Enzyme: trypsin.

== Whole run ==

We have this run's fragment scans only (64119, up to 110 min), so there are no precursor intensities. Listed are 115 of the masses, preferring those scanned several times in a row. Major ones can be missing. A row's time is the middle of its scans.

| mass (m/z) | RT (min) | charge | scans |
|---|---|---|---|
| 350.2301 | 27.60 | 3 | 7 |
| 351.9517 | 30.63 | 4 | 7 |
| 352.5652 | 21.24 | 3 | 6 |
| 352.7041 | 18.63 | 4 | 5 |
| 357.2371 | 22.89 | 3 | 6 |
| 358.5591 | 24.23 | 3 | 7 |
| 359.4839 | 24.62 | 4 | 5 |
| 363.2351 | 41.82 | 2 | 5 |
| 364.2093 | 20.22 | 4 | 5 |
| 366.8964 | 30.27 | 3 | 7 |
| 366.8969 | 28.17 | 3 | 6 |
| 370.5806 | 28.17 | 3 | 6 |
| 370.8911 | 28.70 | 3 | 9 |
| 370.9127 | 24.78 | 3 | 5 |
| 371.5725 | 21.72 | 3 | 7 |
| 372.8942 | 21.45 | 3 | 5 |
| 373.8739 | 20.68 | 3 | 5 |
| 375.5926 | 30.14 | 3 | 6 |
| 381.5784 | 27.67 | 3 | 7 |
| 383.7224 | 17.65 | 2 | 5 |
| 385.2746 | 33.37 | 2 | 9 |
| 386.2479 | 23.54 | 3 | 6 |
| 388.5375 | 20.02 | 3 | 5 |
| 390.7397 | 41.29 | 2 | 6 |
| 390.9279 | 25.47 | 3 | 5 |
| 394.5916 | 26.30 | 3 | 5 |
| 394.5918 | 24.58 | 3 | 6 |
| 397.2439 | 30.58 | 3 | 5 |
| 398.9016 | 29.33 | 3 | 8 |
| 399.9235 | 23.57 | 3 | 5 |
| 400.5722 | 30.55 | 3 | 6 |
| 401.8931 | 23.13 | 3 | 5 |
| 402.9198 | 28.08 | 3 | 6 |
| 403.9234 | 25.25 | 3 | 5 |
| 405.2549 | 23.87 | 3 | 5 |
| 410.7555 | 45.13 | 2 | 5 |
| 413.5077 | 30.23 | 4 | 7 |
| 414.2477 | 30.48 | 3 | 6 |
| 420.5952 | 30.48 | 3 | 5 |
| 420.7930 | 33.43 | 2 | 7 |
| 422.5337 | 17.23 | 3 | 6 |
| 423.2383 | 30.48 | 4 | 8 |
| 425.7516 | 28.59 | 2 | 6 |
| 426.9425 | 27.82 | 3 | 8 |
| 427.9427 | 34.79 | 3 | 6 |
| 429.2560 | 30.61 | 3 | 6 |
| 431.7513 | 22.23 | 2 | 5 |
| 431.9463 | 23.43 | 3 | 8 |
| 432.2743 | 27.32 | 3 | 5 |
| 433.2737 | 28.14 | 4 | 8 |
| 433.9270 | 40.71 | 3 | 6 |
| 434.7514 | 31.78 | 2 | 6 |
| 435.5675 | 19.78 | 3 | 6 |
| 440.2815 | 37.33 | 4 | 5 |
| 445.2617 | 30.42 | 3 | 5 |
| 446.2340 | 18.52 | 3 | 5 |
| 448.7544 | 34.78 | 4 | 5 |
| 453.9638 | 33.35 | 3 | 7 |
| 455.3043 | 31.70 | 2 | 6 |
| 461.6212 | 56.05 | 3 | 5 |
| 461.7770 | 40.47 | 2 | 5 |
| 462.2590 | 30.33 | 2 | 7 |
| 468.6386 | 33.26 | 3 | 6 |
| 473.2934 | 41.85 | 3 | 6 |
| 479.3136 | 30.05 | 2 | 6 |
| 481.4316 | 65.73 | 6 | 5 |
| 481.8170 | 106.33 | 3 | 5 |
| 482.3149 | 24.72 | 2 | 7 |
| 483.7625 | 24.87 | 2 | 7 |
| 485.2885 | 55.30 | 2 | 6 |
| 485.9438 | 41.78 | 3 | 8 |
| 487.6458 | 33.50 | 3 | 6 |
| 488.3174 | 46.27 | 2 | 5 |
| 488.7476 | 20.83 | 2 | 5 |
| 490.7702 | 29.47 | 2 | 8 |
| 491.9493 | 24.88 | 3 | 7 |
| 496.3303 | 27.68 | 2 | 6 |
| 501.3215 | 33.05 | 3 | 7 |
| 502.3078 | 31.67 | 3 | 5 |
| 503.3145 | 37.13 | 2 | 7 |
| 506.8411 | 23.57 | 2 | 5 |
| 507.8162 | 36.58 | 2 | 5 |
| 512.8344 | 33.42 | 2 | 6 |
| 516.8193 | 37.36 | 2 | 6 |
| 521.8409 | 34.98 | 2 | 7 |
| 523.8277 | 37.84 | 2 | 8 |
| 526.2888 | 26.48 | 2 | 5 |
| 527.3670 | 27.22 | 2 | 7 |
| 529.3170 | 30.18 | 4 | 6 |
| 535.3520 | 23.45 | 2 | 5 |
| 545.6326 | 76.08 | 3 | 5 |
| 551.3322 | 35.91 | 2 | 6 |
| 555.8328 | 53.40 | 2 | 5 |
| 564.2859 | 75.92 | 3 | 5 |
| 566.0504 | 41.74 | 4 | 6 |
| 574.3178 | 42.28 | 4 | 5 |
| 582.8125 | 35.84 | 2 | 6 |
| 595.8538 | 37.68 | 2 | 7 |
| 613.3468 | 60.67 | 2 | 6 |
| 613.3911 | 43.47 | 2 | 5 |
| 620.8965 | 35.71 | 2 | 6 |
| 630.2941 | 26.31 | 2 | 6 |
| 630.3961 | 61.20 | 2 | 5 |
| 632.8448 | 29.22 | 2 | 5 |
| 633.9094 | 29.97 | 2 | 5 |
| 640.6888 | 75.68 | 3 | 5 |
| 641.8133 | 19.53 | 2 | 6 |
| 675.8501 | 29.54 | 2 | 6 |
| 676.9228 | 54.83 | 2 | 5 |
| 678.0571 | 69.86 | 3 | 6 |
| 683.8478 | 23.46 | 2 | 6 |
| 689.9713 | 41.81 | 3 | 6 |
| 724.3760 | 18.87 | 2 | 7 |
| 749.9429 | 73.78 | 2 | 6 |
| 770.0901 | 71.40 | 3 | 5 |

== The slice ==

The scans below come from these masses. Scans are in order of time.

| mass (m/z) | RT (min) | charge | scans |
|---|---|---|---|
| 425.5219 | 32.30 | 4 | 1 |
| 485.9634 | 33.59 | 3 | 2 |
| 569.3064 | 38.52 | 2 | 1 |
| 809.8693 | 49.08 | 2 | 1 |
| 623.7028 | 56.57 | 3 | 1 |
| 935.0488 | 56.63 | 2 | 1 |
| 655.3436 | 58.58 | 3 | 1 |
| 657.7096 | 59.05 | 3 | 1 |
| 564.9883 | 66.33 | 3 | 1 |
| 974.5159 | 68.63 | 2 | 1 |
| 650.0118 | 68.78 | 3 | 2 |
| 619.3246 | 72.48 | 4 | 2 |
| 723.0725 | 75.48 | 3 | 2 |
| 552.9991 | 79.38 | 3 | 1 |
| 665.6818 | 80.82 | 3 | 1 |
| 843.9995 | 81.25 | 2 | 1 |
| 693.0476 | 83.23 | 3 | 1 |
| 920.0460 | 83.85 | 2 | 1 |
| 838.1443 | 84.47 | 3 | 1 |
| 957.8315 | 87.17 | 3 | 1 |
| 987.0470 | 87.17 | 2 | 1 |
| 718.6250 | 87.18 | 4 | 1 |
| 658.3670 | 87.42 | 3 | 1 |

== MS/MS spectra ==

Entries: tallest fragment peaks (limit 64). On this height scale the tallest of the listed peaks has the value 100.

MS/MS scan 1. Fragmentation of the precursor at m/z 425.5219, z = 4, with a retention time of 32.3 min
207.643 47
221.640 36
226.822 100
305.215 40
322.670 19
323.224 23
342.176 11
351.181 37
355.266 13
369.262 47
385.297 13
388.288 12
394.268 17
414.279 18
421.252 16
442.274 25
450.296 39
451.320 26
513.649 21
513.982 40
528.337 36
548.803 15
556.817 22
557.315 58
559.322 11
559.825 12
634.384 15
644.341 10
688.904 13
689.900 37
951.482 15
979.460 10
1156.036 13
Leading candidate: no peptide assigned

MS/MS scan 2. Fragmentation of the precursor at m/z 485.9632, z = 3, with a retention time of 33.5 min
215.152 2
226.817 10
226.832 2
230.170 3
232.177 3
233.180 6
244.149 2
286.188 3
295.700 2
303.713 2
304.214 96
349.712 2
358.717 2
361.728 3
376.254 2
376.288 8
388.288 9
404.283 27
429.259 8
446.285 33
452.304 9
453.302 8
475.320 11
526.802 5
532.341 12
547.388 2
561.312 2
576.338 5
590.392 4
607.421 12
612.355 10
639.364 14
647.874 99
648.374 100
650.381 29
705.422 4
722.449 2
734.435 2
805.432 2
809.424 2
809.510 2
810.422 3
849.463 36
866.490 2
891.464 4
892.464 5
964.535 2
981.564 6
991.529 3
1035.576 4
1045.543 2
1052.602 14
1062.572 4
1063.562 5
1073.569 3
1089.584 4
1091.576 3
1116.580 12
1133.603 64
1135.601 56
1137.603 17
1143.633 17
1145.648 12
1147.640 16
Leading candidate: [TMTpro]-VAGTTDK[TMTpro]R - very high
Fragment assignments:
215.152 2 none
226.817 10 none
226.832 2 none
230.170 3 none
232.177 3 none
233.180 6 none
244.149 2 none
286.188 3 none
295.700 2 y2-NH3^2+
303.713 2 none
304.214 96 y2^2+
349.712 2 none
358.717 2 none
361.728 3 y3^2+
376.254 2 none
376.288 8 a1
388.288 9 none
404.283 27 b1
429.259 8 none
446.285 33 none
452.304 9 none
453.302 8 none
475.320 11 b2
526.802 5 y7^2+
532.341 12 b3
547.388 2 none
561.312 2 none
576.338 5 none
590.392 4 y2-NH3
607.421 12 y2
612.355 10 none
639.364 14 none
647.874 99 none
648.374 100 none
650.381 29 none
705.422 4 y3-NH3
722.449 2 y3
734.435 2 b5
805.432 2 none
809.424 2 none
809.510 2 none
810.422 3 none
849.463 36 b6
866.490 2 none
891.464 4 none
892.464 5 none
964.535 2 y6-NH3
981.564 6 y6
991.529 3 none
1035.576 4 y7-NH3
1045.543 2 none
1052.602 14 y7
1062.572 4 none
1063.562 5 none
1073.569 3 none
1089.584 4 none
1091.576 3 none
1116.580 12 none
1133.603 64 none
1135.601 56 none
1137.603 17 none
1143.633 17 none
1145.648 12 none
1147.640 16 none

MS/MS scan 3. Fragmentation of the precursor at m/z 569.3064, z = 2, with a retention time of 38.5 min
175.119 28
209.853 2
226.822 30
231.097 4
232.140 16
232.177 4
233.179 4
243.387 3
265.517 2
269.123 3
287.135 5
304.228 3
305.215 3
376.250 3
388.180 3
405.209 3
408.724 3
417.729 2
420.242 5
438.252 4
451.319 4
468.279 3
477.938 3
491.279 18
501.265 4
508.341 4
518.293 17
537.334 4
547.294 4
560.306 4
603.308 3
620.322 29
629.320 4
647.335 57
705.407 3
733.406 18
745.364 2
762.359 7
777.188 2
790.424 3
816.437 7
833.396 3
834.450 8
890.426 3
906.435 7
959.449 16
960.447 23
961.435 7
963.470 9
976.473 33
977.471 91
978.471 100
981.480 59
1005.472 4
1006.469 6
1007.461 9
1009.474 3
Leading candidate: [TMTpro]-ADELTER - very high
Fragment assignments:
175.119 28 y1
209.853 2 none
226.822 30 none
231.097 4 none
232.140 16 none
232.177 4 none
233.179 4 none
243.387 3 none
265.517 2 none
269.123 3 none
287.135 5 y2-NH3
304.228 3 none
305.215 3 tag ion
376.250 3 b1
388.180 3 y3-NH3
405.209 3 y3
408.724 3 none
417.729 2 none
420.242 5 none
438.252 4 none
451.319 4 none
468.279 3 none
477.938 3 none
491.279 18 b2
501.265 4 y4-NH3
508.341 4 none
518.293 17 y4
537.334 4 none
547.294 4 none
560.306 4 p-H2O^2+
603.308 3 none
620.322 29 b3
629.320 4 y5-H2O
647.335 57 y5
705.407 3 a4
733.406 18 b4
745.364 2 none
762.359 7 y6
777.188 2 none
790.424 3 none
816.437 7 b5-H2O
833.396 3 none
834.450 8 b5
890.426 3 none
906.435 7 none
959.449 16 none
960.447 23 none
961.435 7 none
963.470 9 none
976.473 33 none
977.471 91 none
978.471 100 none
981.480 59 none
1005.472 4 none
1006.469 6 none
1007.461 9 none
1009.474 3 none

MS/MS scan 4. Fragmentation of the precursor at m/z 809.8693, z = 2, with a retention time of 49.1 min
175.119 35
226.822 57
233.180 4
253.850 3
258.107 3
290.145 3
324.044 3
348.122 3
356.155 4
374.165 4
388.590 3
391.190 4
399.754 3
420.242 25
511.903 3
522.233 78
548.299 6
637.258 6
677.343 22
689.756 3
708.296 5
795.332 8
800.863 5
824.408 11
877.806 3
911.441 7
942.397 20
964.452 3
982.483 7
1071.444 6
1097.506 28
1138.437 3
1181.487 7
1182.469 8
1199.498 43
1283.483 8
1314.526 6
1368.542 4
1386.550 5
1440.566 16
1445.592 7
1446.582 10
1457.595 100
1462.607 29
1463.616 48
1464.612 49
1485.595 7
Leading candidate: [TMTpro]-DQEFSADMTDR - very high
Fragment assignments:
175.119 35 y1
226.822 57 none
233.180 4 none
253.850 3 none
258.107 3 int QE
290.145 3 y2
324.044 3 none
348.122 3 int DMT
356.155 4 none
374.165 4 y3-NH3
388.590 3 none
391.190 4 y3
399.754 3 none
420.242 25 b1
511.903 3 none
522.233 78 y4
548.299 6 b2
637.258 6 y5
677.343 22 b3
689.756 3 none
708.296 5 y6
795.332 8 y7
800.863 5 p-H2O^2+
824.408 11 b4
877.806 3 none
911.441 7 b5
942.397 20 y8
964.452 3 none
982.483 7 b6
1071.444 6 y9
1097.506 28 b7
1138.437 3 none
1181.487 7 y10-H2O
1182.469 8 y10-NH3
1199.498 43 y10
1283.483 8 none
1314.526 6 none
1368.542 4 none
1386.550 5 none
1440.566 16 none
1445.592 7 none
1446.582 10 none
1457.595 100 none
1462.607 29 none
1463.616 48 none
1464.612 49 none
1485.595 7 none

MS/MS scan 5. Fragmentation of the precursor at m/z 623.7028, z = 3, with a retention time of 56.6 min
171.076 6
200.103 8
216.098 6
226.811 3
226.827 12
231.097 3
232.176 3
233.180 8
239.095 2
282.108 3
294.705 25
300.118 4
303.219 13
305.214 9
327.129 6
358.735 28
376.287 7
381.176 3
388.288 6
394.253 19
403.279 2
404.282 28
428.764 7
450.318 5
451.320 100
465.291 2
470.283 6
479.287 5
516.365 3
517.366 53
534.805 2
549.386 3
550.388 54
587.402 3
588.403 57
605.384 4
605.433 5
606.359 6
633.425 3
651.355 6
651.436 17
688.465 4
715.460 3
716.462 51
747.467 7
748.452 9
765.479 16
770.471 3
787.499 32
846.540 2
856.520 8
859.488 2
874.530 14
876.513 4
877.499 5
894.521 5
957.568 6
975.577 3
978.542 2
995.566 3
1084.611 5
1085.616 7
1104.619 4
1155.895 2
Leading candidate: [TMTpro]-VLAQASTENTVK[TMTpro] - very high
Fragment assignments:
171.076 6 none
200.103 8 int AQ
216.098 6 int NT
226.811 3 none
226.827 12 none
231.097 3 int TE
232.176 3 none
233.180 8 none
239.095 2 none
282.108 3 none
294.705 25 none
300.118 4 none
303.219 13 none
305.214 9 tag ion
327.129 6 none
358.735 28 none
376.287 7 a1
381.176 3 none
388.288 6 none
394.253 19 none
403.279 2 none
404.282 28 b1
428.764 7 none
450.318 5 none
451.320 100 y1
465.291 2 none
470.283 6 none
479.287 5 none
516.365 3 none
517.366 53 b2
534.805 2 none
549.386 3 none
550.388 54 y2
587.402 3 none
588.403 57 b3
605.384 4 none
605.433 5 none
606.359 6 none
633.425 3 y3-H2O
651.355 6 none
651.436 17 y3
688.465 4 a4
715.460 3 none
716.462 51 b4
747.467 7 y4-H2O
748.452 9 y4-NH3
765.479 16 y4
770.471 3 b5-NH3
787.499 32 b5
846.540 2 a6
856.520 8 b6-H2O
859.488 2 none
874.530 14 b6
876.513 4 y5-H2O
877.499 5 y5-NH3
894.521 5 y5
957.568 6 b7-H2O
975.577 3 b7
978.542 2 y6-NH3
995.566 3 y6
1084.611 5 none
1085.616 7 none
1104.619 4 b8
1155.895 2 none

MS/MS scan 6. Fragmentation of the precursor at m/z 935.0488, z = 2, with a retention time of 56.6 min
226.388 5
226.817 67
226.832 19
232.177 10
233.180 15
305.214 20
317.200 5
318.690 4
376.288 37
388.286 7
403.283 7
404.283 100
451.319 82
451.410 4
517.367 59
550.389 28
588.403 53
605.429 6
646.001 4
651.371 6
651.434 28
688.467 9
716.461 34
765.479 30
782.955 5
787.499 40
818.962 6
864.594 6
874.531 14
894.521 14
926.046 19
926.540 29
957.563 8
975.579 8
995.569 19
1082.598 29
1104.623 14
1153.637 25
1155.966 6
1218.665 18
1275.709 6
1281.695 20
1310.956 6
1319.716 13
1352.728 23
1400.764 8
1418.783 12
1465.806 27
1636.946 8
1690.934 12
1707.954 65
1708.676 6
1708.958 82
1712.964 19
The same neutral mass as scan 5, at another charge and at about the same time. Recurring here: that scan's b7, b8, y1, y2, y3, y4, y5 and y6.
Leading candidate: [TMTpro]-VLAQASTENTVK[TMTpro] - very high
Fragment assignments:
226.388 5 none
226.817 67 none
226.832 19 none
232.177 10 none
233.180 15 none
305.214 20 tag ion
317.200 5 none
318.690 4 none
376.288 37 a1
388.286 7 none
403.283 7 none
404.283 100 b1
451.319 82 y1
451.410 4 none
517.367 59 b2
550.389 28 y2
588.403 53 b3
605.429 6 none
646.001 4 none
651.371 6 none
651.434 28 y3
688.467 9 a4
716.461 34 b4
765.479 30 y4
782.955 5 none
787.499 40 b5
818.962 6 none
864.594 6 none
874.531 14 b6
894.521 14 y5
926.046 19 p-H2O^2+
926.540 29 p-NH3^2+
957.563 8 b7-H2O
975.579 8 b7
995.569 19 y6
1082.598 29 y7
1104.623 14 b8
1153.637 25 y8
1155.966 6 none
1218.665 18 b9
1275.709 6 none
1281.695 20 y9
1310.956 6 none
1319.716 13 b10
1352.728 23 y10
1400.764 8 b11-H2O
1418.783 12 b11
1465.806 27 y11
1636.946 8 none
1690.934 12 none
1707.954 65 none
1708.676 6 none
1708.958 82 none
1712.964 19 none

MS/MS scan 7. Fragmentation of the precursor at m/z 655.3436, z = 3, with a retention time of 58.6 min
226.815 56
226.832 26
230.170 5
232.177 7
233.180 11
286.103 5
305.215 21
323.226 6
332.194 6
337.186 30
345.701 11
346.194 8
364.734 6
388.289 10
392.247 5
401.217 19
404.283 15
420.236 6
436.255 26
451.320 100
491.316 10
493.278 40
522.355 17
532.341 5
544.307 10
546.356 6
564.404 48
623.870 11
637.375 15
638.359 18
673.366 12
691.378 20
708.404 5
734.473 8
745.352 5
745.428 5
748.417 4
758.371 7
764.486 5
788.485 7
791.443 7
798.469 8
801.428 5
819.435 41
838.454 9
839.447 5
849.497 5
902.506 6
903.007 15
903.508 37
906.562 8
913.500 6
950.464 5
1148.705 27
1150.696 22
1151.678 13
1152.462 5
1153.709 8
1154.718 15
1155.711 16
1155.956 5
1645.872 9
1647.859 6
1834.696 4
Leading candidate: [TMTpro]-MGPTQMTDSM[Oxidation]IK[TMTpro] - very high
Fragment assignments:
226.815 56 none
226.832 26 none
230.170 5 none
232.177 7 none
233.180 11 none
286.103 5 none
305.215 21 tag ion
323.226 6 none
332.194 6 none
337.186 30 none
345.701 11 none
346.194 8 none
364.734 6 none
388.289 10 none
392.247 5 none
401.217 19 none
404.283 15 none
420.236 6 none
436.255 26 b1
451.320 100 y1
491.316 10 none
493.278 40 b2
522.355 17 none
532.341 5 none
544.307 10 none
546.356 6 none
564.404 48 y2
623.870 11 none
637.375 15 none
638.359 18 none
673.366 12 b4-H2O
691.378 20 b4
708.404 5 none
734.473 8 y4-CH4SO
745.352 5 none
745.428 5 none
748.417 4 none
758.371 7 none
764.486 5 none
788.485 7 none
791.443 7 a5
798.469 8 y4
801.428 5 b5-H2O
819.435 41 b5
838.454 9 none
839.447 5 none
849.497 5 y5-CH4SO
902.506 6 none
903.007 15 none
903.508 37 none
906.562 8 none
913.500 6 y5
950.464 5 none
1148.705 27 none
1150.696 22 none
1151.678 13 none
1152.462 5 none
1153.709 8 none
1154.718 15 none
1155.711 16 none
1155.956 5 none
1645.872 9 none
1647.859 6 none
1834.696 4 none
Likely interfering peptide: [TMTpro]-VAALEAK[TMTpro]/2 at m/z 655.42, with 522.355 y2, 546.356 b3, 764.486 y4, 788.485 b5, 906.562 y6

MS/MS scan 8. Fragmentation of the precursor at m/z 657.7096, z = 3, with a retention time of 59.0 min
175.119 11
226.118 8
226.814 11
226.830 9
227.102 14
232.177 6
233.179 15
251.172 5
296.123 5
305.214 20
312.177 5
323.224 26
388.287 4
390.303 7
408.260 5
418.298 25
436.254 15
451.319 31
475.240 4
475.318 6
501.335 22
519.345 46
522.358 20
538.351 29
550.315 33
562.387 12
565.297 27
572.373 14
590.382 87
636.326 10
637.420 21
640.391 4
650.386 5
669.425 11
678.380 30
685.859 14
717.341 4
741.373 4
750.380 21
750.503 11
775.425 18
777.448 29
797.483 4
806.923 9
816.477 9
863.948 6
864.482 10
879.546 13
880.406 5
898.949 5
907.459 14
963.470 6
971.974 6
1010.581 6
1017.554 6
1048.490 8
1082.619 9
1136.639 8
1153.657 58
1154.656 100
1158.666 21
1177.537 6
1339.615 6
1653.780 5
Leading candidate: [TMTpro]-SSAPQLTNAQFAK[TMTpro] - high
Fragment assignments:
175.119 11 none
226.118 8 none
226.814 11 none
226.830 9 none
227.102 14 none
232.177 6 none
233.179 15 none
251.172 5 none
296.123 5 none
305.214 20 tag ion
312.177 5 none
323.224 26 none
388.287 4 none
390.303 7 none
408.260 5 none
418.298 25 none
436.254 15 none
451.319 31 y1
475.240 4 none
475.318 6 none
501.335 22 none
519.345 46 none
522.358 20 y2
538.351 29 none
550.315 33 b3
562.387 12 none
565.297 27 none
572.373 14 none
590.382 87 none
636.326 10 none
637.420 21 none
640.391 4 none
650.386 5 none
669.425 11 y3
678.380 30 none
685.859 14 none
717.341 4 none
741.373 4 none
750.380 21 none
750.503 11 none
775.425 18 b5
777.448 29 none
797.483 4 y4
806.923 9 none
816.477 9 none
863.948 6 none
864.482 10 none
879.546 13 none
880.406 5 none
898.949 5 none
907.459 14 none
963.470 6 none
971.974 6 none
1010.581 6 none
1017.554 6 none
1048.490 8 none
1082.619 9 none
1136.639 8 none
1153.657 58 none
1154.656 100 none
1158.666 21 none
1177.537 6 none
1339.615 6 none
1653.780 5 none

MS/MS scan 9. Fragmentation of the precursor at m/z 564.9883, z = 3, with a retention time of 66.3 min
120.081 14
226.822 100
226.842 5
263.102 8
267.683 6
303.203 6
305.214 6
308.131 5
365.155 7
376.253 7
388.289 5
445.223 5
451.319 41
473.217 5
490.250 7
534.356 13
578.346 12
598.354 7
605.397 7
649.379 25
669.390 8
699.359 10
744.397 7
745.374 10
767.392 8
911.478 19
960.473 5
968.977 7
Leading candidate: [TMTpro]-TTAAFDLAM[Oxidation]K[TMTpro] - very high
Fragment assignments:
120.081 14 Imm-F
226.822 100 none
226.842 5 none
263.102 8 none
267.683 6 none
303.203 6 none
305.214 6 tag ion
308.131 5 none
365.155 7 none
376.253 7 none
388.289 5 none
445.223 5 none
451.319 41 y1
473.217 5 none
490.250 7 none
534.356 13 y2-CH4SO
578.346 12 b3
598.354 7 y2
605.397 7 y3-CH4SO
649.379 25 b4
669.390 8 y3
699.359 10 none
744.397 7 none
745.374 10 none
767.392 8 none
911.478 19 b6
960.473 5 none
968.977 7 none

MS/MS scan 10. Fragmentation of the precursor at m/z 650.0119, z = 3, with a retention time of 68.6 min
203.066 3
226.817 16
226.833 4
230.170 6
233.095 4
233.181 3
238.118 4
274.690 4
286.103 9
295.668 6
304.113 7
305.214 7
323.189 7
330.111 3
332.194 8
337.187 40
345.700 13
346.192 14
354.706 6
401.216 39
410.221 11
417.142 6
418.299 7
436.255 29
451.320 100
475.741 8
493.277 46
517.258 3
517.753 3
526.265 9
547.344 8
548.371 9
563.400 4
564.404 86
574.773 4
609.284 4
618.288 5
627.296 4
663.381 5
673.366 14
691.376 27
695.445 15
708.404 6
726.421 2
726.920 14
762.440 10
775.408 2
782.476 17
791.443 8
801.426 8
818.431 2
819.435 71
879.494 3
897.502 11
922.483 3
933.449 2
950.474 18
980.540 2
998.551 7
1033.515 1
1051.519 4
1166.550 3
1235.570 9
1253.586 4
Compared with scan 7, this peptide measures about 16.00 Da lighter. Recurring here: scan 7's b1, b2, b4, b5, y1 and y2. Moved by the same mass: scan 7's y4 to 782.476, y5 to 897.502.
Leading candidate: [TMTpro]-MGPTQMTDSMIK[TMTpro] - very high
Fragment assignments:
203.066 3 int DS
226.817 16 none
226.833 4 none
230.170 6 none
233.095 4 int MT
233.181 3 none
238.118 4 none
274.690 4 none
286.103 9 int TDS-H2O
295.668 6 none
304.113 7 int TDS
305.214 7 tag ion
323.189 7 none
330.111 3 none
332.194 8 none
337.187 40 none
345.700 13 none
346.192 14 none
354.706 6 none
401.216 39 none
410.221 11 none
417.142 6 none
418.299 7 none
436.255 29 b1
451.320 100 y1
475.741 8 none
493.277 46 b2
517.258 3 none
517.753 3 none
526.265 9 none
547.344 8 none
548.371 9 none
563.400 4 none
564.404 86 y2
574.773 4 none
609.284 4 none
618.288 5 none
627.296 4 none
663.381 5 a4
673.366 14 b4-H2O
691.376 27 b4
695.445 15 y3
708.404 6 none
726.421 2 none
726.920 14 none
762.440 10 none
775.408 2 none
782.476 17 y4
791.443 8 a5
801.426 8 b5-H2O
818.431 2 none
819.435 71 b5
879.494 3 y5-H2O
897.502 11 y5
922.483 3 a6
933.449 2 b6-NH3
950.474 18 b6
980.540 2 y6-H2O
998.551 7 y6
1033.515 1 b7-H2O
1051.519 4 b7
1166.550 3 b8
1235.570 9 b9-H2O
1253.586 4 b9

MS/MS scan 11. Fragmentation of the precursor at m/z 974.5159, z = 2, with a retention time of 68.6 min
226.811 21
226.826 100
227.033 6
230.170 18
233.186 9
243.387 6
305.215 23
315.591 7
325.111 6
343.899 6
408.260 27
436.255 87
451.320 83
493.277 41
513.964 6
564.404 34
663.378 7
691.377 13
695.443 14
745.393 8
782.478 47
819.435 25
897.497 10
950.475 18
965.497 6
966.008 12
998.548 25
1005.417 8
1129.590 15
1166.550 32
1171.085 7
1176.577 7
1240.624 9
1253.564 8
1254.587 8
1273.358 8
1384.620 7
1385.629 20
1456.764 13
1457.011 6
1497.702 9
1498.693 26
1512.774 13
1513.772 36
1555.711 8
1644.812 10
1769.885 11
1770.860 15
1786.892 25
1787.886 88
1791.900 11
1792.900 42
Same neutral mass as scan 10, at another charge and at about the same time. Shared peaks include that scan's b6, b8, y1, y2, y3, y4, y5 and y6.
Leading candidate: [TMTpro]-MGPTQMTDSMIK[TMTpro] - very high
Fragment assignments:
226.811 21 none
226.826 100 none
227.033 6 none
230.170 18 none
233.186 9 none
243.387 6 none
305.215 23 tag ion
315.591 7 none
325.111 6 none
343.899 6 none
408.260 27 a1
436.255 87 b1
451.320 83 y1
493.277 41 b2
513.964 6 none
564.404 34 y2
663.378 7 a4
691.377 13 b4
695.443 14 y3
745.393 8 none
782.478 47 y4
819.435 25 b5
897.497 10 y5
950.475 18 b6
965.497 6 none
966.008 12 p-NH3^2+
998.548 25 y6
1005.417 8 none
1129.590 15 y7
1166.550 32 b8
1171.085 7 none
1176.577 7 none
1240.624 9 y8-NH3
1253.564 8 none
1254.587 8 none
1273.358 8 none
1384.620 7 b10
1385.629 20 none
1456.764 13 none
1457.011 6 none
1497.702 9 b11
1498.693 26 none
1512.774 13 y11
1513.772 36 none
1555.711 8 none
1644.812 10 none
1769.885 11 none
1770.860 15 none
1786.892 25 none
1787.886 88 none
1791.900 11 none
1792.900 42 none

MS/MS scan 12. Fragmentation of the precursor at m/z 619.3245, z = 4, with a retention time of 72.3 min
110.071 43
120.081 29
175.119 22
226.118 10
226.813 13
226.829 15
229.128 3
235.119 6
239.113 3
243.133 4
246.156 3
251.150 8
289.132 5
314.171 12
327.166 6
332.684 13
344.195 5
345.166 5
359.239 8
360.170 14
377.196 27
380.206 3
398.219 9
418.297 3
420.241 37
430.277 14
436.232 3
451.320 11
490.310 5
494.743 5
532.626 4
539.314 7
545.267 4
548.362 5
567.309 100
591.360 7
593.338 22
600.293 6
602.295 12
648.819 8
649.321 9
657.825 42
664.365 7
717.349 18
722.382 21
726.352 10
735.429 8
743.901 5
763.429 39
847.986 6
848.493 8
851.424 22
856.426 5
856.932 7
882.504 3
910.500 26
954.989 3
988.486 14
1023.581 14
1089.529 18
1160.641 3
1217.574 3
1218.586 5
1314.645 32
Leading candidate: [TMTpro]-DFPVFLHPQTHEEYALAR - very high
Fragment assignments:
110.071 43 Imm-H
120.081 29 Imm-F
175.119 22 y1
226.118 10 int PQ
226.813 13 none
226.829 15 none
229.128 3 y2-NH3
235.119 6 int HP
239.113 3 int TH
243.133 4 none
246.156 3 y2
251.150 8 int LH
289.132 5 none
314.171 12 none
327.166 6 int PQT
332.684 13 none
344.195 5 int FPV
345.166 5 none
359.239 8 y3
360.170 14 none
377.196 27 none
380.206 3 none
398.219 9 int FLH
418.297 3 none
420.241 37 b1
430.277 14 y4
436.232 3 none
451.320 11 none
490.310 5 none
494.743 5 y8^2+
532.626 4 none
539.314 7 a2
545.267 4 y9^2+
548.362 5 none
567.309 100 b2
591.360 7 none
593.338 22 y5
600.293 6 y10-H2O^2+
602.295 12 none
648.819 8 y11-H2O^2+
649.321 9 y11-H2O^2+ iso1
657.825 42 y11^2+
664.365 7 b3
717.349 18 y12-H2O^2+
722.382 21 y6
726.352 10 y12^2+
735.429 8 a4
743.901 5 b10^2+
763.429 39 b4
847.986 6 none
848.493 8 none
851.424 22 y7
856.426 5 y14^2+
856.932 7 y14^2+ iso1
882.504 3 a5
910.500 26 b5
954.989 3 none
988.486 14 y8
1023.581 14 b6
1089.529 18 y9
1160.641 3 b7
1217.574 3 none
1218.586 5 none
1314.645 32 y11

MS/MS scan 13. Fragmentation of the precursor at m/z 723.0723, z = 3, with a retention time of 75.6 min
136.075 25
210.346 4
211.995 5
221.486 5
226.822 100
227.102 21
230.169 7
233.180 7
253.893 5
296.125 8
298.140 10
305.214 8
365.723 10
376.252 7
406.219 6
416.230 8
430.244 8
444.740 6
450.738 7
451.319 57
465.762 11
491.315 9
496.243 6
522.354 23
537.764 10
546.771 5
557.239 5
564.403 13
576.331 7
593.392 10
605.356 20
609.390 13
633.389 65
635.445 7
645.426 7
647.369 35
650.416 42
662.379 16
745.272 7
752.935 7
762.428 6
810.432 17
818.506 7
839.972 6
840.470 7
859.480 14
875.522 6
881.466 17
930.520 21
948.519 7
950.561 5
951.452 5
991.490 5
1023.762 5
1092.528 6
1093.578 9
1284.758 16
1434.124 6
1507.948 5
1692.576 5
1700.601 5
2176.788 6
Leading candidate: [TMTpro]-SVNPEC[Carbamidomethyl]TLAQLGAAK[TMTpro] - very high
Fragment assignments:
136.075 25 none
210.346 4 none
211.995 5 none
221.486 5 none
226.822 100 none
227.102 21 none
230.169 7 none
233.180 7 none
253.893 5 none
296.125 8 none
298.140 10 none
305.214 8 tag ion
365.723 10 none
376.252 7 none
406.219 6 none
416.230 8 none
430.244 8 none
444.740 6 none
450.738 7 none
451.319 57 y1
465.762 11 none
491.315 9 b2
496.243 6 none
522.354 23 y2
537.764 10 none
546.771 5 none
557.239 5 none
564.403 13 none
576.331 7 none
593.392 10 y3
605.356 20 b3
609.390 13 none
633.389 65 y4-NH3
635.445 7 none
645.426 7 none
647.369 35 none
650.416 42 y4
662.379 16 none
745.272 7 none
752.935 7 none
762.428 6 none
810.432 17 none
818.506 7 none
839.972 6 none
840.470 7 none
859.480 14 none
875.522 6 none
881.466 17 none
930.520 21 none
948.519 7 none
950.561 5 none
951.452 5 none
991.490 5 b6
1023.762 5 none
1092.528 6 b7
1093.578 9 none
1284.758 16 none
1434.124 6 none
1507.948 5 none
1692.576 5 none
1700.601 5 none
2176.788 6 none

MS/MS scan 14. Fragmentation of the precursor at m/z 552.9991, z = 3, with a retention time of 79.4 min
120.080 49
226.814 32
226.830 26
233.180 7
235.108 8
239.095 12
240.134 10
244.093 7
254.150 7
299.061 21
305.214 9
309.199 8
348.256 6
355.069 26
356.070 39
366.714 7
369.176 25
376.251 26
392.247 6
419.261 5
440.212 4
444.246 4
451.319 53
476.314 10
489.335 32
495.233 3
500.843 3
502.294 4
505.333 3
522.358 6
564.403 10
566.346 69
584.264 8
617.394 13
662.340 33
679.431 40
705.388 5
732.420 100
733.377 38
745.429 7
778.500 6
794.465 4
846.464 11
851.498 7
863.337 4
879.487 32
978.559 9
Leading candidate: [TMTpro]-ALQDFVIDK[TMTpro] - very high
Fragment assignments:
120.080 49 Imm-F
226.814 32 none
226.830 26 none
233.180 7 none
235.108 8 none
239.095 12 none
240.134 10 none
244.093 7 int QD
254.150 7 none
299.061 21 none
305.214 9 tag ion
309.199 8 none
348.256 6 a1
355.069 26 none
356.070 39 none
366.714 7 none
369.176 25 none
376.251 26 b1
392.247 6 none
419.261 5 none
440.212 4 none
444.246 4 none
451.319 53 y1
476.314 10 none
489.335 32 b2
495.233 3 none
500.843 3 none
502.294 4 none
505.333 3 none
522.358 6 none
564.403 10 none
566.346 69 y2
584.264 8 none
617.394 13 b3
662.340 33 none
679.431 40 y3
705.388 5 none
732.420 100 b4
733.377 38 none
745.429 7 none
778.500 6 y4
794.465 4 none
846.464 11 none
851.498 7 a5
863.337 4 none
879.487 32 b5
978.559 9 b6

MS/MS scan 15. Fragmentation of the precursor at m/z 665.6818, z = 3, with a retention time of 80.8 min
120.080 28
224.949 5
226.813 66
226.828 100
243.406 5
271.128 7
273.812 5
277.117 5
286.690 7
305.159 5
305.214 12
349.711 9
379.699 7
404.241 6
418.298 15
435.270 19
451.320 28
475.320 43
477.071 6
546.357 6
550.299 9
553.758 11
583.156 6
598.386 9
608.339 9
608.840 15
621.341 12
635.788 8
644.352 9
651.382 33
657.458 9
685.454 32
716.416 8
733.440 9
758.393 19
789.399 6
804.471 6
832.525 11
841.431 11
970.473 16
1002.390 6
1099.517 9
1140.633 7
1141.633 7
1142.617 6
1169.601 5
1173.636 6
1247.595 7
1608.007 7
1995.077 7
Leading candidate: [TMTpro]-IGPLFEEM[Oxidation]HADLFR - very high
Fragment assignments:
120.080 28 Imm-F
224.949 5 none
226.813 66 none
226.828 100 none
243.406 5 none
271.128 7 none
273.812 5 none
277.117 5 none
286.690 7 none
305.159 5 y2-NH3
305.214 12 tag ion
349.711 9 none
379.699 7 y6^2+
404.241 6 none
418.298 15 b1
435.270 19 y3
451.320 28 none
475.320 43 b2
477.071 6 none
546.357 6 none
550.299 9 y4
553.758 11 none
583.156 6 none
598.386 9 none
608.339 9 none
608.840 15 none
621.341 12 y5
635.788 8 none
644.352 9 p-CH4SO^3+
651.382 33 none
657.458 9 a4
685.454 32 b4
716.416 8 none
733.440 9 none
758.393 19 y6
789.399 6 none
804.471 6 none
832.525 11 b5
841.431 11 y7-CH4SO
970.473 16 y8-CH4SO
1002.390 6 none
1099.517 9 y9-CH4SO
1140.633 7 none
1141.633 7 none
1142.617 6 none
1169.601 5 none
1173.636 6 none
1247.595 7 none
1608.007 7 none
1995.077 7 none

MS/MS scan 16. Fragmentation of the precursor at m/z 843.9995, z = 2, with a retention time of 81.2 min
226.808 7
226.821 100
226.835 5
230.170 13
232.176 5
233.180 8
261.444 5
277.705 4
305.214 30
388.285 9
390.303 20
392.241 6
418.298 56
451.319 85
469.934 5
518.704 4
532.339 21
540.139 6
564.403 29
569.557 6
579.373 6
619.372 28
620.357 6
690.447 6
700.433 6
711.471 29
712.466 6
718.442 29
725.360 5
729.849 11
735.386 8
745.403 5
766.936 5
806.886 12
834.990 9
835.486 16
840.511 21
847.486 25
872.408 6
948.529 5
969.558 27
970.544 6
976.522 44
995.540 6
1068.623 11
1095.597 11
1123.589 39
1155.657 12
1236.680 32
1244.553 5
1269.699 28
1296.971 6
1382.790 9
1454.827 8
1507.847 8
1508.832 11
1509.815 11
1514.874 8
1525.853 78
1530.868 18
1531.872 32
Leading candidate: [TMTpro]-INSVEEFIK[TMTpro] - very high
Fragment assignments:
226.808 7 none
226.821 100 none
226.835 5 none
230.170 13 none
232.176 5 none
233.180 8 none
261.444 5 none
277.705 4 none
305.214 30 tag ion
388.285 9 none
390.303 20 a1
392.241 6 none
418.298 56 b1
451.319 85 y1
469.934 5 none
518.704 4 none
532.339 21 b2
540.139 6 none
564.403 29 y2
569.557 6 none
579.373 6 none
619.372 28 b3
620.357 6 none
690.447 6 a4
700.433 6 b4-H2O
711.471 29 y3
712.466 6 none
718.442 29 b4
725.360 5 none
729.849 11 none
735.386 8 none
745.403 5 none
766.936 5 none
806.886 12 none
834.990 9 p-H2O^2+
835.486 16 p-NH3^2+
840.511 21 y4
847.486 25 b5
872.408 6 none
948.529 5 a6
969.558 27 y5
970.544 6 none
976.522 44 b6
995.540 6 none
1068.623 11 y6
1095.597 11 a7
1123.589 39 b7
1155.657 12 y7
1236.680 32 b8
1244.553 5 none
1269.699 28 y8
1296.971 6 none
1382.790 9 none
1454.827 8 none
1507.847 8 none
1508.832 11 none
1509.815 11 none
1514.874 8 none
1525.853 78 none
1530.868 18 none
1531.872 32 none

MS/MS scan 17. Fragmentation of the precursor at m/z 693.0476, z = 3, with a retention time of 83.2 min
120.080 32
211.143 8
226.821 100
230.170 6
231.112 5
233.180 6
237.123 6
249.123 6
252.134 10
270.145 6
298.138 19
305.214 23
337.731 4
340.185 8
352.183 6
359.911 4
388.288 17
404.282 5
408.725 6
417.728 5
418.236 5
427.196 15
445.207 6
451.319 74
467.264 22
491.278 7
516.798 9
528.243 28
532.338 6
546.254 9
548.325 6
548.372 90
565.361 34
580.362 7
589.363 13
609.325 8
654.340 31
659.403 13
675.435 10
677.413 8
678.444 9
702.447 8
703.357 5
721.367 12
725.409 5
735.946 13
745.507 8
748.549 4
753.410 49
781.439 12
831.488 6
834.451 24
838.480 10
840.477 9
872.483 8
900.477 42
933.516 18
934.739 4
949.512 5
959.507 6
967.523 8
Leading candidate: [TMTpro]-GEYVFPIEC[Carbamidomethyl]LNK[TMTpro] - very high
Fragment assignments:
120.080 32 Imm-F
211.143 8 none
226.821 100 none
230.170 6 none
231.112 5 none
233.180 6 none
237.123 6 none
249.123 6 none
252.134 10 none
270.145 6 none
298.138 19 none
305.214 23 tag ion
337.731 4 none
340.185 8 int PIE
352.183 6 none
359.911 4 none
388.288 17 none
404.282 5 none
408.725 6 none
417.728 5 none
418.236 5 none
427.196 15 none
445.207 6 none
451.319 74 y1
467.264 22 none
491.278 7 b2
516.798 9 none
528.243 28 none
532.338 6 none
546.254 9 none
548.325 6 none
548.372 90 none
565.361 34 y2
580.362 7 none
589.363 13 none
609.325 8 none
654.340 31 b3
659.403 13 none
675.435 10 none
677.413 8 none
678.444 9 y3
702.447 8 none
703.357 5 none
721.367 12 none
725.409 5 a4
735.946 13 none
745.507 8 none
748.549 4 none
753.410 49 b4
781.439 12 none
831.488 6 none
834.451 24 none
838.480 10 y4
840.477 9 none
872.483 8 a5
900.477 42 b5
933.516 18 none
934.739 4 none
949.512 5 y5-H2O
959.507 6 none
967.523 8 y5

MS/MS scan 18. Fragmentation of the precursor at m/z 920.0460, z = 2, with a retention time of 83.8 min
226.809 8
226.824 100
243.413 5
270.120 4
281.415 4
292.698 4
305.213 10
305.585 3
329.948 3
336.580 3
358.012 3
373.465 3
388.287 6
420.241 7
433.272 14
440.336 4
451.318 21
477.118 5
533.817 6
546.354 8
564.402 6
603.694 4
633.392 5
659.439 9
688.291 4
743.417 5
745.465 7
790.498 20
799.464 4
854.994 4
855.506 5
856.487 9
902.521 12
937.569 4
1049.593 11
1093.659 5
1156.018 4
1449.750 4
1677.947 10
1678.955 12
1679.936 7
Leading candidate: [TMTpro]-QLLNEFPELK[TMTpro] - very high
Fragment assignments:
226.809 8 none
226.824 100 none
243.413 5 none
270.120 4 none
281.415 4 none
292.698 4 none
305.213 10 tag ion
305.585 3 none
329.948 3 none
336.580 3 none
358.012 3 none
373.465 3 none
388.287 6 none
420.241 7 none
433.272 14 b1
440.336 4 none
451.318 21 y1
477.118 5 none
533.817 6 none
546.354 8 b2
564.402 6 y2
603.694 4 none
633.392 5 none
659.439 9 b3
688.291 4 none
743.417 5 none
745.465 7 none
790.498 20 y4
799.464 4 none
854.994 4 none
855.506 5 none
856.487 9 none
902.521 12 b5
937.569 4 y5
1049.593 11 b6
1093.659 5 none
1156.018 4 none
1449.750 4 none
1677.947 10 none
1678.955 12 none
1679.936 7 none

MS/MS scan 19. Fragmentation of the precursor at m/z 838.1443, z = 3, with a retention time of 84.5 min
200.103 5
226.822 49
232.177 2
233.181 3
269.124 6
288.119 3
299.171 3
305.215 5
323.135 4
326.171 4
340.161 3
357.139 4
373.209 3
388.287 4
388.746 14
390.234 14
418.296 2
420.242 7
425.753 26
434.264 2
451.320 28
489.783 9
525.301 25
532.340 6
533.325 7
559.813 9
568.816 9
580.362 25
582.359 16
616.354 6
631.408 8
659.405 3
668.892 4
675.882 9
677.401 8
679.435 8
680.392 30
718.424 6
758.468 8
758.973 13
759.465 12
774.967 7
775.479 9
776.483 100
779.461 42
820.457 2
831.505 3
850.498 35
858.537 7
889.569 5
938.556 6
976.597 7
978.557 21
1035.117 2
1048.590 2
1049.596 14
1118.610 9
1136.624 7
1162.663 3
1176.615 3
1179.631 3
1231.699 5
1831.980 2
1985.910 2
Leading candidate: [TMTpro]-DLFVAQASLTGESLPVEK[TMTpro] - very high
Fragment assignments:
200.103 5 int AQ
226.822 49 none
232.177 2 none
233.181 3 none
269.124 6 none
288.119 3 int TGE
299.171 3 int VAQ
305.215 5 tag ion
323.135 4 none
326.171 4 int PVE
340.161 3 none
357.139 4 none
373.209 3 int ASLT
388.287 4 none
388.746 14 y4^2+
390.234 14 none
418.296 2 none
420.242 7 b1
425.753 26 none
434.264 2 none
451.320 28 y1
489.783 9 none
525.301 25 none
532.340 6 none
533.325 7 b2
559.813 9 none
568.816 9 none
580.362 25 y2
582.359 16 none
616.354 6 none
631.408 8 none
659.405 3 none
668.892 4 none
675.882 9 none
677.401 8 none
679.435 8 y3
680.392 30 b3
718.424 6 none
758.468 8 y4-H2O
758.973 13 none
759.465 12 none
774.967 7 none
775.479 9 none
776.483 100 y4
779.461 42 b4
820.457 2 none
831.505 3 none
850.498 35 b5
858.537 7 none
889.569 5 y5
938.556 6 none
976.597 7 y6
978.557 21 b6
1035.117 2 none
1048.590 2 none
1049.596 14 b7
1118.610 9 b8-H2O
1136.624 7 b8
1162.663 3 y8
1176.615 3 none
1179.631 3 none
1231.699 5 b9-H2O
1831.980 2 none
1985.910 2 none

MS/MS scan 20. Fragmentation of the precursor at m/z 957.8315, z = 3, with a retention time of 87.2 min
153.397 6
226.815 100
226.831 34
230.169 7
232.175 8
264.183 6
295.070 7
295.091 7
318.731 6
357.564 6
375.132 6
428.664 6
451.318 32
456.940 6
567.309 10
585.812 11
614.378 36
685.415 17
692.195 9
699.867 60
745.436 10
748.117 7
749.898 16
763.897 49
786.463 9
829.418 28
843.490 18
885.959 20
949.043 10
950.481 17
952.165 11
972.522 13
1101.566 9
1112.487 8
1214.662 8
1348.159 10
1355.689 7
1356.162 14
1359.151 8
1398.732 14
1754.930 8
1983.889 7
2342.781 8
Leading candidate: [TMTpro]-FDRYNAVIDQMLEEGTAYK[TMTpro] - very high
Fragment assignments:
153.397 6 none
226.815 100 none
226.831 34 none
230.169 7 none
232.175 8 none
264.183 6 none
295.070 7 none
295.091 7 none
318.731 6 none
357.564 6 none
375.132 6 int DQM
428.664 6 none
451.318 32 y1
456.940 6 none
567.309 10 b2
585.812 11 b7^2+
614.378 36 y2
685.415 17 y3
692.195 9 none
699.867 60 b9^2+
745.436 10 none
748.117 7 none
749.898 16 none
763.897 49 b10^2+
786.463 9 y4
829.418 28 b11^2+
843.490 18 y5
885.959 20 b12^2+
949.043 10 none
950.481 17 b13^2+
952.165 11 p-NH3^3+
972.522 13 y6
1101.566 9 y7
1112.487 8 none
1214.662 8 y8
1348.159 10 none
1355.689 7 none
1356.162 14 none
1359.151 8 none
1398.732 14 b9
1754.930 8 none
1983.889 7 none
2342.781 8 none

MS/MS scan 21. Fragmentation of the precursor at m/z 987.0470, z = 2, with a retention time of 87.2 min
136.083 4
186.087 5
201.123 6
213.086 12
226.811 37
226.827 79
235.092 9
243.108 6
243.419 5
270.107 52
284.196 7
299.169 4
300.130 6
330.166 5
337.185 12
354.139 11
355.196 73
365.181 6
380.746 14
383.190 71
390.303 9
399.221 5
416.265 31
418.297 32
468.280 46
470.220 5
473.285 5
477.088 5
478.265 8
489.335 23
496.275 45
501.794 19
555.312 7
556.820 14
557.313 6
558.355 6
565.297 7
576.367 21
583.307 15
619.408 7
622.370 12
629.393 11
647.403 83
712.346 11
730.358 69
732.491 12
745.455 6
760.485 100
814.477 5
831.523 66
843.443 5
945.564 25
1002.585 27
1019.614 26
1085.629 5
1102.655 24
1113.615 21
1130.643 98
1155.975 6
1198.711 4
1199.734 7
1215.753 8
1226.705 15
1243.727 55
Leading candidate: [TMTpro]-IASAIANGQIPDGLLSE - very high
Fragment assignments:
136.083 4 none
186.087 5 int AN
201.123 6 int LS
213.086 12 int PD
226.811 37 none
226.827 79 none
235.092 9 y2
243.108 6 int ANG
243.419 5 none
270.107 52 int PDG
284.196 7 int GLL
299.169 4 int IAN
300.130 6 int NGQ
330.166 5 y3-H2O
337.185 12 none
354.139 11 none
355.196 73 none
365.181 6 none
380.746 14 none
383.190 71 int IPDG
390.303 9 a1
399.221 5 int DGLL
416.265 31 none
418.297 32 b1
468.280 46 none
470.220 5 none
473.285 5 none
477.088 5 none
478.265 8 none
489.335 23 b2
496.275 45 int PDGLL
501.794 19 none
555.312 7 none
556.820 14 none
557.313 6 none
558.355 6 b3-H2O
565.297 7 none
576.367 21 b3
583.307 15 int PDGLLS
619.408 7 a4
622.370 12 none
629.393 11 b4-H2O
647.403 83 b4
712.346 11 y7-H2O
730.358 69 y7
732.491 12 a5
745.455 6 none
760.485 100 b5
814.477 5 none
831.523 66 b6
843.443 5 y8
945.564 25 b7
1002.585 27 b8
1019.614 26 none
1085.629 5 none
1102.655 24 a9
1113.615 21 b9-NH3
1130.643 98 b9
1155.975 6 none
1198.711 4 none
1199.734 7 none
1215.753 8 none
1226.705 15 b10-NH3
1243.727 55 b10

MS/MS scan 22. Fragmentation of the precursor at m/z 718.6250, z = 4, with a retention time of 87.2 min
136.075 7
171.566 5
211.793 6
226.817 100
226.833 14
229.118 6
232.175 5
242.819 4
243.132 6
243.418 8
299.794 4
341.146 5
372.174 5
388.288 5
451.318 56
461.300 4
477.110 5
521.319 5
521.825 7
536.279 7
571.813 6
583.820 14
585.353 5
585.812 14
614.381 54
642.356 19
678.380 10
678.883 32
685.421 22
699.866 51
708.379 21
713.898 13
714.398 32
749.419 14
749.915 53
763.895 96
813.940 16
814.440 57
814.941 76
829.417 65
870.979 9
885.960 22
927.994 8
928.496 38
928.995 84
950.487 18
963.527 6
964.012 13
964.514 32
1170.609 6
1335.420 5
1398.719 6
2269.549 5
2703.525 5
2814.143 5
The same neutral mass as scan 20, at another charge and at about the same time. Recurring here: that scan's b9^2+, b10^2+, b11^2+, b12^2+, b13^2+, y1, y2 and y3.
Leading candidate: [TMTpro]-FDRYNAVIDQMLEEGTAYK[TMTpro] - very high
Fragment assignments:
136.075 7 Imm-Y
171.566 5 none
211.793 6 none
226.817 100 none
226.833 14 none
229.118 6 none
232.175 5 none
242.819 4 none
243.132 6 none
243.418 8 none
299.794 4 none
341.146 5 none
372.174 5 int LEE
388.288 5 none
451.318 56 y1
461.300 4 none
477.110 5 none
521.319 5 none
521.825 7 none
536.279 7 b6^2+
571.813 6 none
583.820 14 none
585.353 5 none
585.812 14 b7^2+
614.381 54 y2
642.356 19 b8^2+
678.380 10 none
678.883 32 none
685.421 22 y3
699.866 51 b9^2+
708.379 21 none
713.898 13 none
714.398 32 none
749.419 14 none
749.915 53 none
763.895 96 b10^2+
813.940 16 none
814.440 57 none
814.941 76 none
829.417 65 b11^2+
870.979 9 none
885.960 22 b12^2+
927.994 8 none
928.496 38 none
928.995 84 none
950.487 18 b13^2+
963.527 6 none
964.012 13 none
964.514 32 none
1170.609 6 b7
1335.420 5 none
1398.719 6 b9
2269.549 5 none
2703.525 5 none
2814.143 5 none

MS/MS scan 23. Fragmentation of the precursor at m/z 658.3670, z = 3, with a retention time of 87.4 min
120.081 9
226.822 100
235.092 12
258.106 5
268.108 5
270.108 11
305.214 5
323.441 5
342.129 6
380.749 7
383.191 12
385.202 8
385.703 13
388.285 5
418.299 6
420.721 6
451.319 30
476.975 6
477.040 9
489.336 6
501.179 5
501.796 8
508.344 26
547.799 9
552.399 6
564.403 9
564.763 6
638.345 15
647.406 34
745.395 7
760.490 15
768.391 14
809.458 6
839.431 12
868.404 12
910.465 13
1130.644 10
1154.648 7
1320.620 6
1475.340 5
Same neutral mass as scan 21, in a different charge state and at about the same time. The peaks in common include scan 21's b1, b2, b4, b5, b9 and y2.
Leading candidate: [TMTpro]-IASAIANGQIPDGLLSE - high
Fragment assignments:
120.081 9 none
226.822 100 none
235.092 12 y2
258.106 5 none
268.108 5 none
270.108 11 none
305.214 5 tag ion
323.441 5 none
342.129 6 none
380.749 7 none
383.191 12 none
385.202 8 none
385.703 13 none
388.285 5 none
418.299 6 b1
420.721 6 none
451.319 30 none
476.975 6 none
477.040 9 none
489.336 6 b2
501.179 5 none
501.796 8 none
508.344 26 none
547.799 9 none
552.399 6 none
564.403 9 none
564.763 6 none
638.345 15 none
647.406 34 b4
745.395 7 none
760.490 15 b5
768.391 14 none
809.458 6 none
839.431 12 none
868.404 12 none
910.465 13 none
1130.644 10 b9
1154.648 7 none
1320.620 6 none
1475.340 5 none

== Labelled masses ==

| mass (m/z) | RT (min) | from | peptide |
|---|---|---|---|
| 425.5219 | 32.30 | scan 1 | unknown |
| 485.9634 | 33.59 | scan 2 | [TMTpro]-VAGTTDK[TMTpro]R |
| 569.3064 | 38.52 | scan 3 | [TMTpro]-ADELTER |
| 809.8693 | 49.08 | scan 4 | [TMTpro]-DQEFSADMTDR |
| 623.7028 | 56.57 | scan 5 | [TMTpro]-VLAQASTENTVK[TMTpro] |
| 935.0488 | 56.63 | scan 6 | [TMTpro]-VLAQASTENTVK[TMTpro] |
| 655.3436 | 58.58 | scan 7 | [TMTpro]-MGPTQMTDSM[Oxidation]IK[TMTpro] |
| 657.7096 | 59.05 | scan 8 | [TMTpro]-SSAPQLTNAQFAK[TMTpro] |
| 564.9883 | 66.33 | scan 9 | [TMTpro]-TTAAFDLAM[Oxidation]K[TMTpro] |
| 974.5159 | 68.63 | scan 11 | [TMTpro]-MGPTQMTDSMIK[TMTpro] |
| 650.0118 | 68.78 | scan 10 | [TMTpro]-MGPTQMTDSMIK[TMTpro] |
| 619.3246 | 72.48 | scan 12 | [TMTpro]-DFPVFLHPQTHEEYALAR |
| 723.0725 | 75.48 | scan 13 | [TMTpro]-SVNPEC[Carbamidomethyl]TLAQLGAAK[TMTpro] |
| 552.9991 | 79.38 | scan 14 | [TMTpro]-ALQDFVIDK[TMTpro] |
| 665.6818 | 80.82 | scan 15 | [TMTpro]-IGPLFEEM[Oxidation]HADLFR |
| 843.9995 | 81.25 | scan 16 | [TMTpro]-INSVEEFIK[TMTpro] |
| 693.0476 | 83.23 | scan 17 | [TMTpro]-GEYVFPIEC[Carbamidomethyl]LNK[TMTpro] |
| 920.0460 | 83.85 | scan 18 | [TMTpro]-QLLNEFPELK[TMTpro] |
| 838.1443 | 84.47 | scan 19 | [TMTpro]-DLFVAQASLTGESLPVEK[TMTpro] |
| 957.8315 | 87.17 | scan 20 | [TMTpro]-FDRYNAVIDQMLEEGTAYK[TMTpro] |
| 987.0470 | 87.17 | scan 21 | [TMTpro]-IASAIANGQIPDGLLSE |
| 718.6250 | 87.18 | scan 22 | [TMTpro]-FDRYNAVIDQMLEEGTAYK[TMTpro] |
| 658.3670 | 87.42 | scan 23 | [TMTpro]-IASAIANGQIPDGLLSE |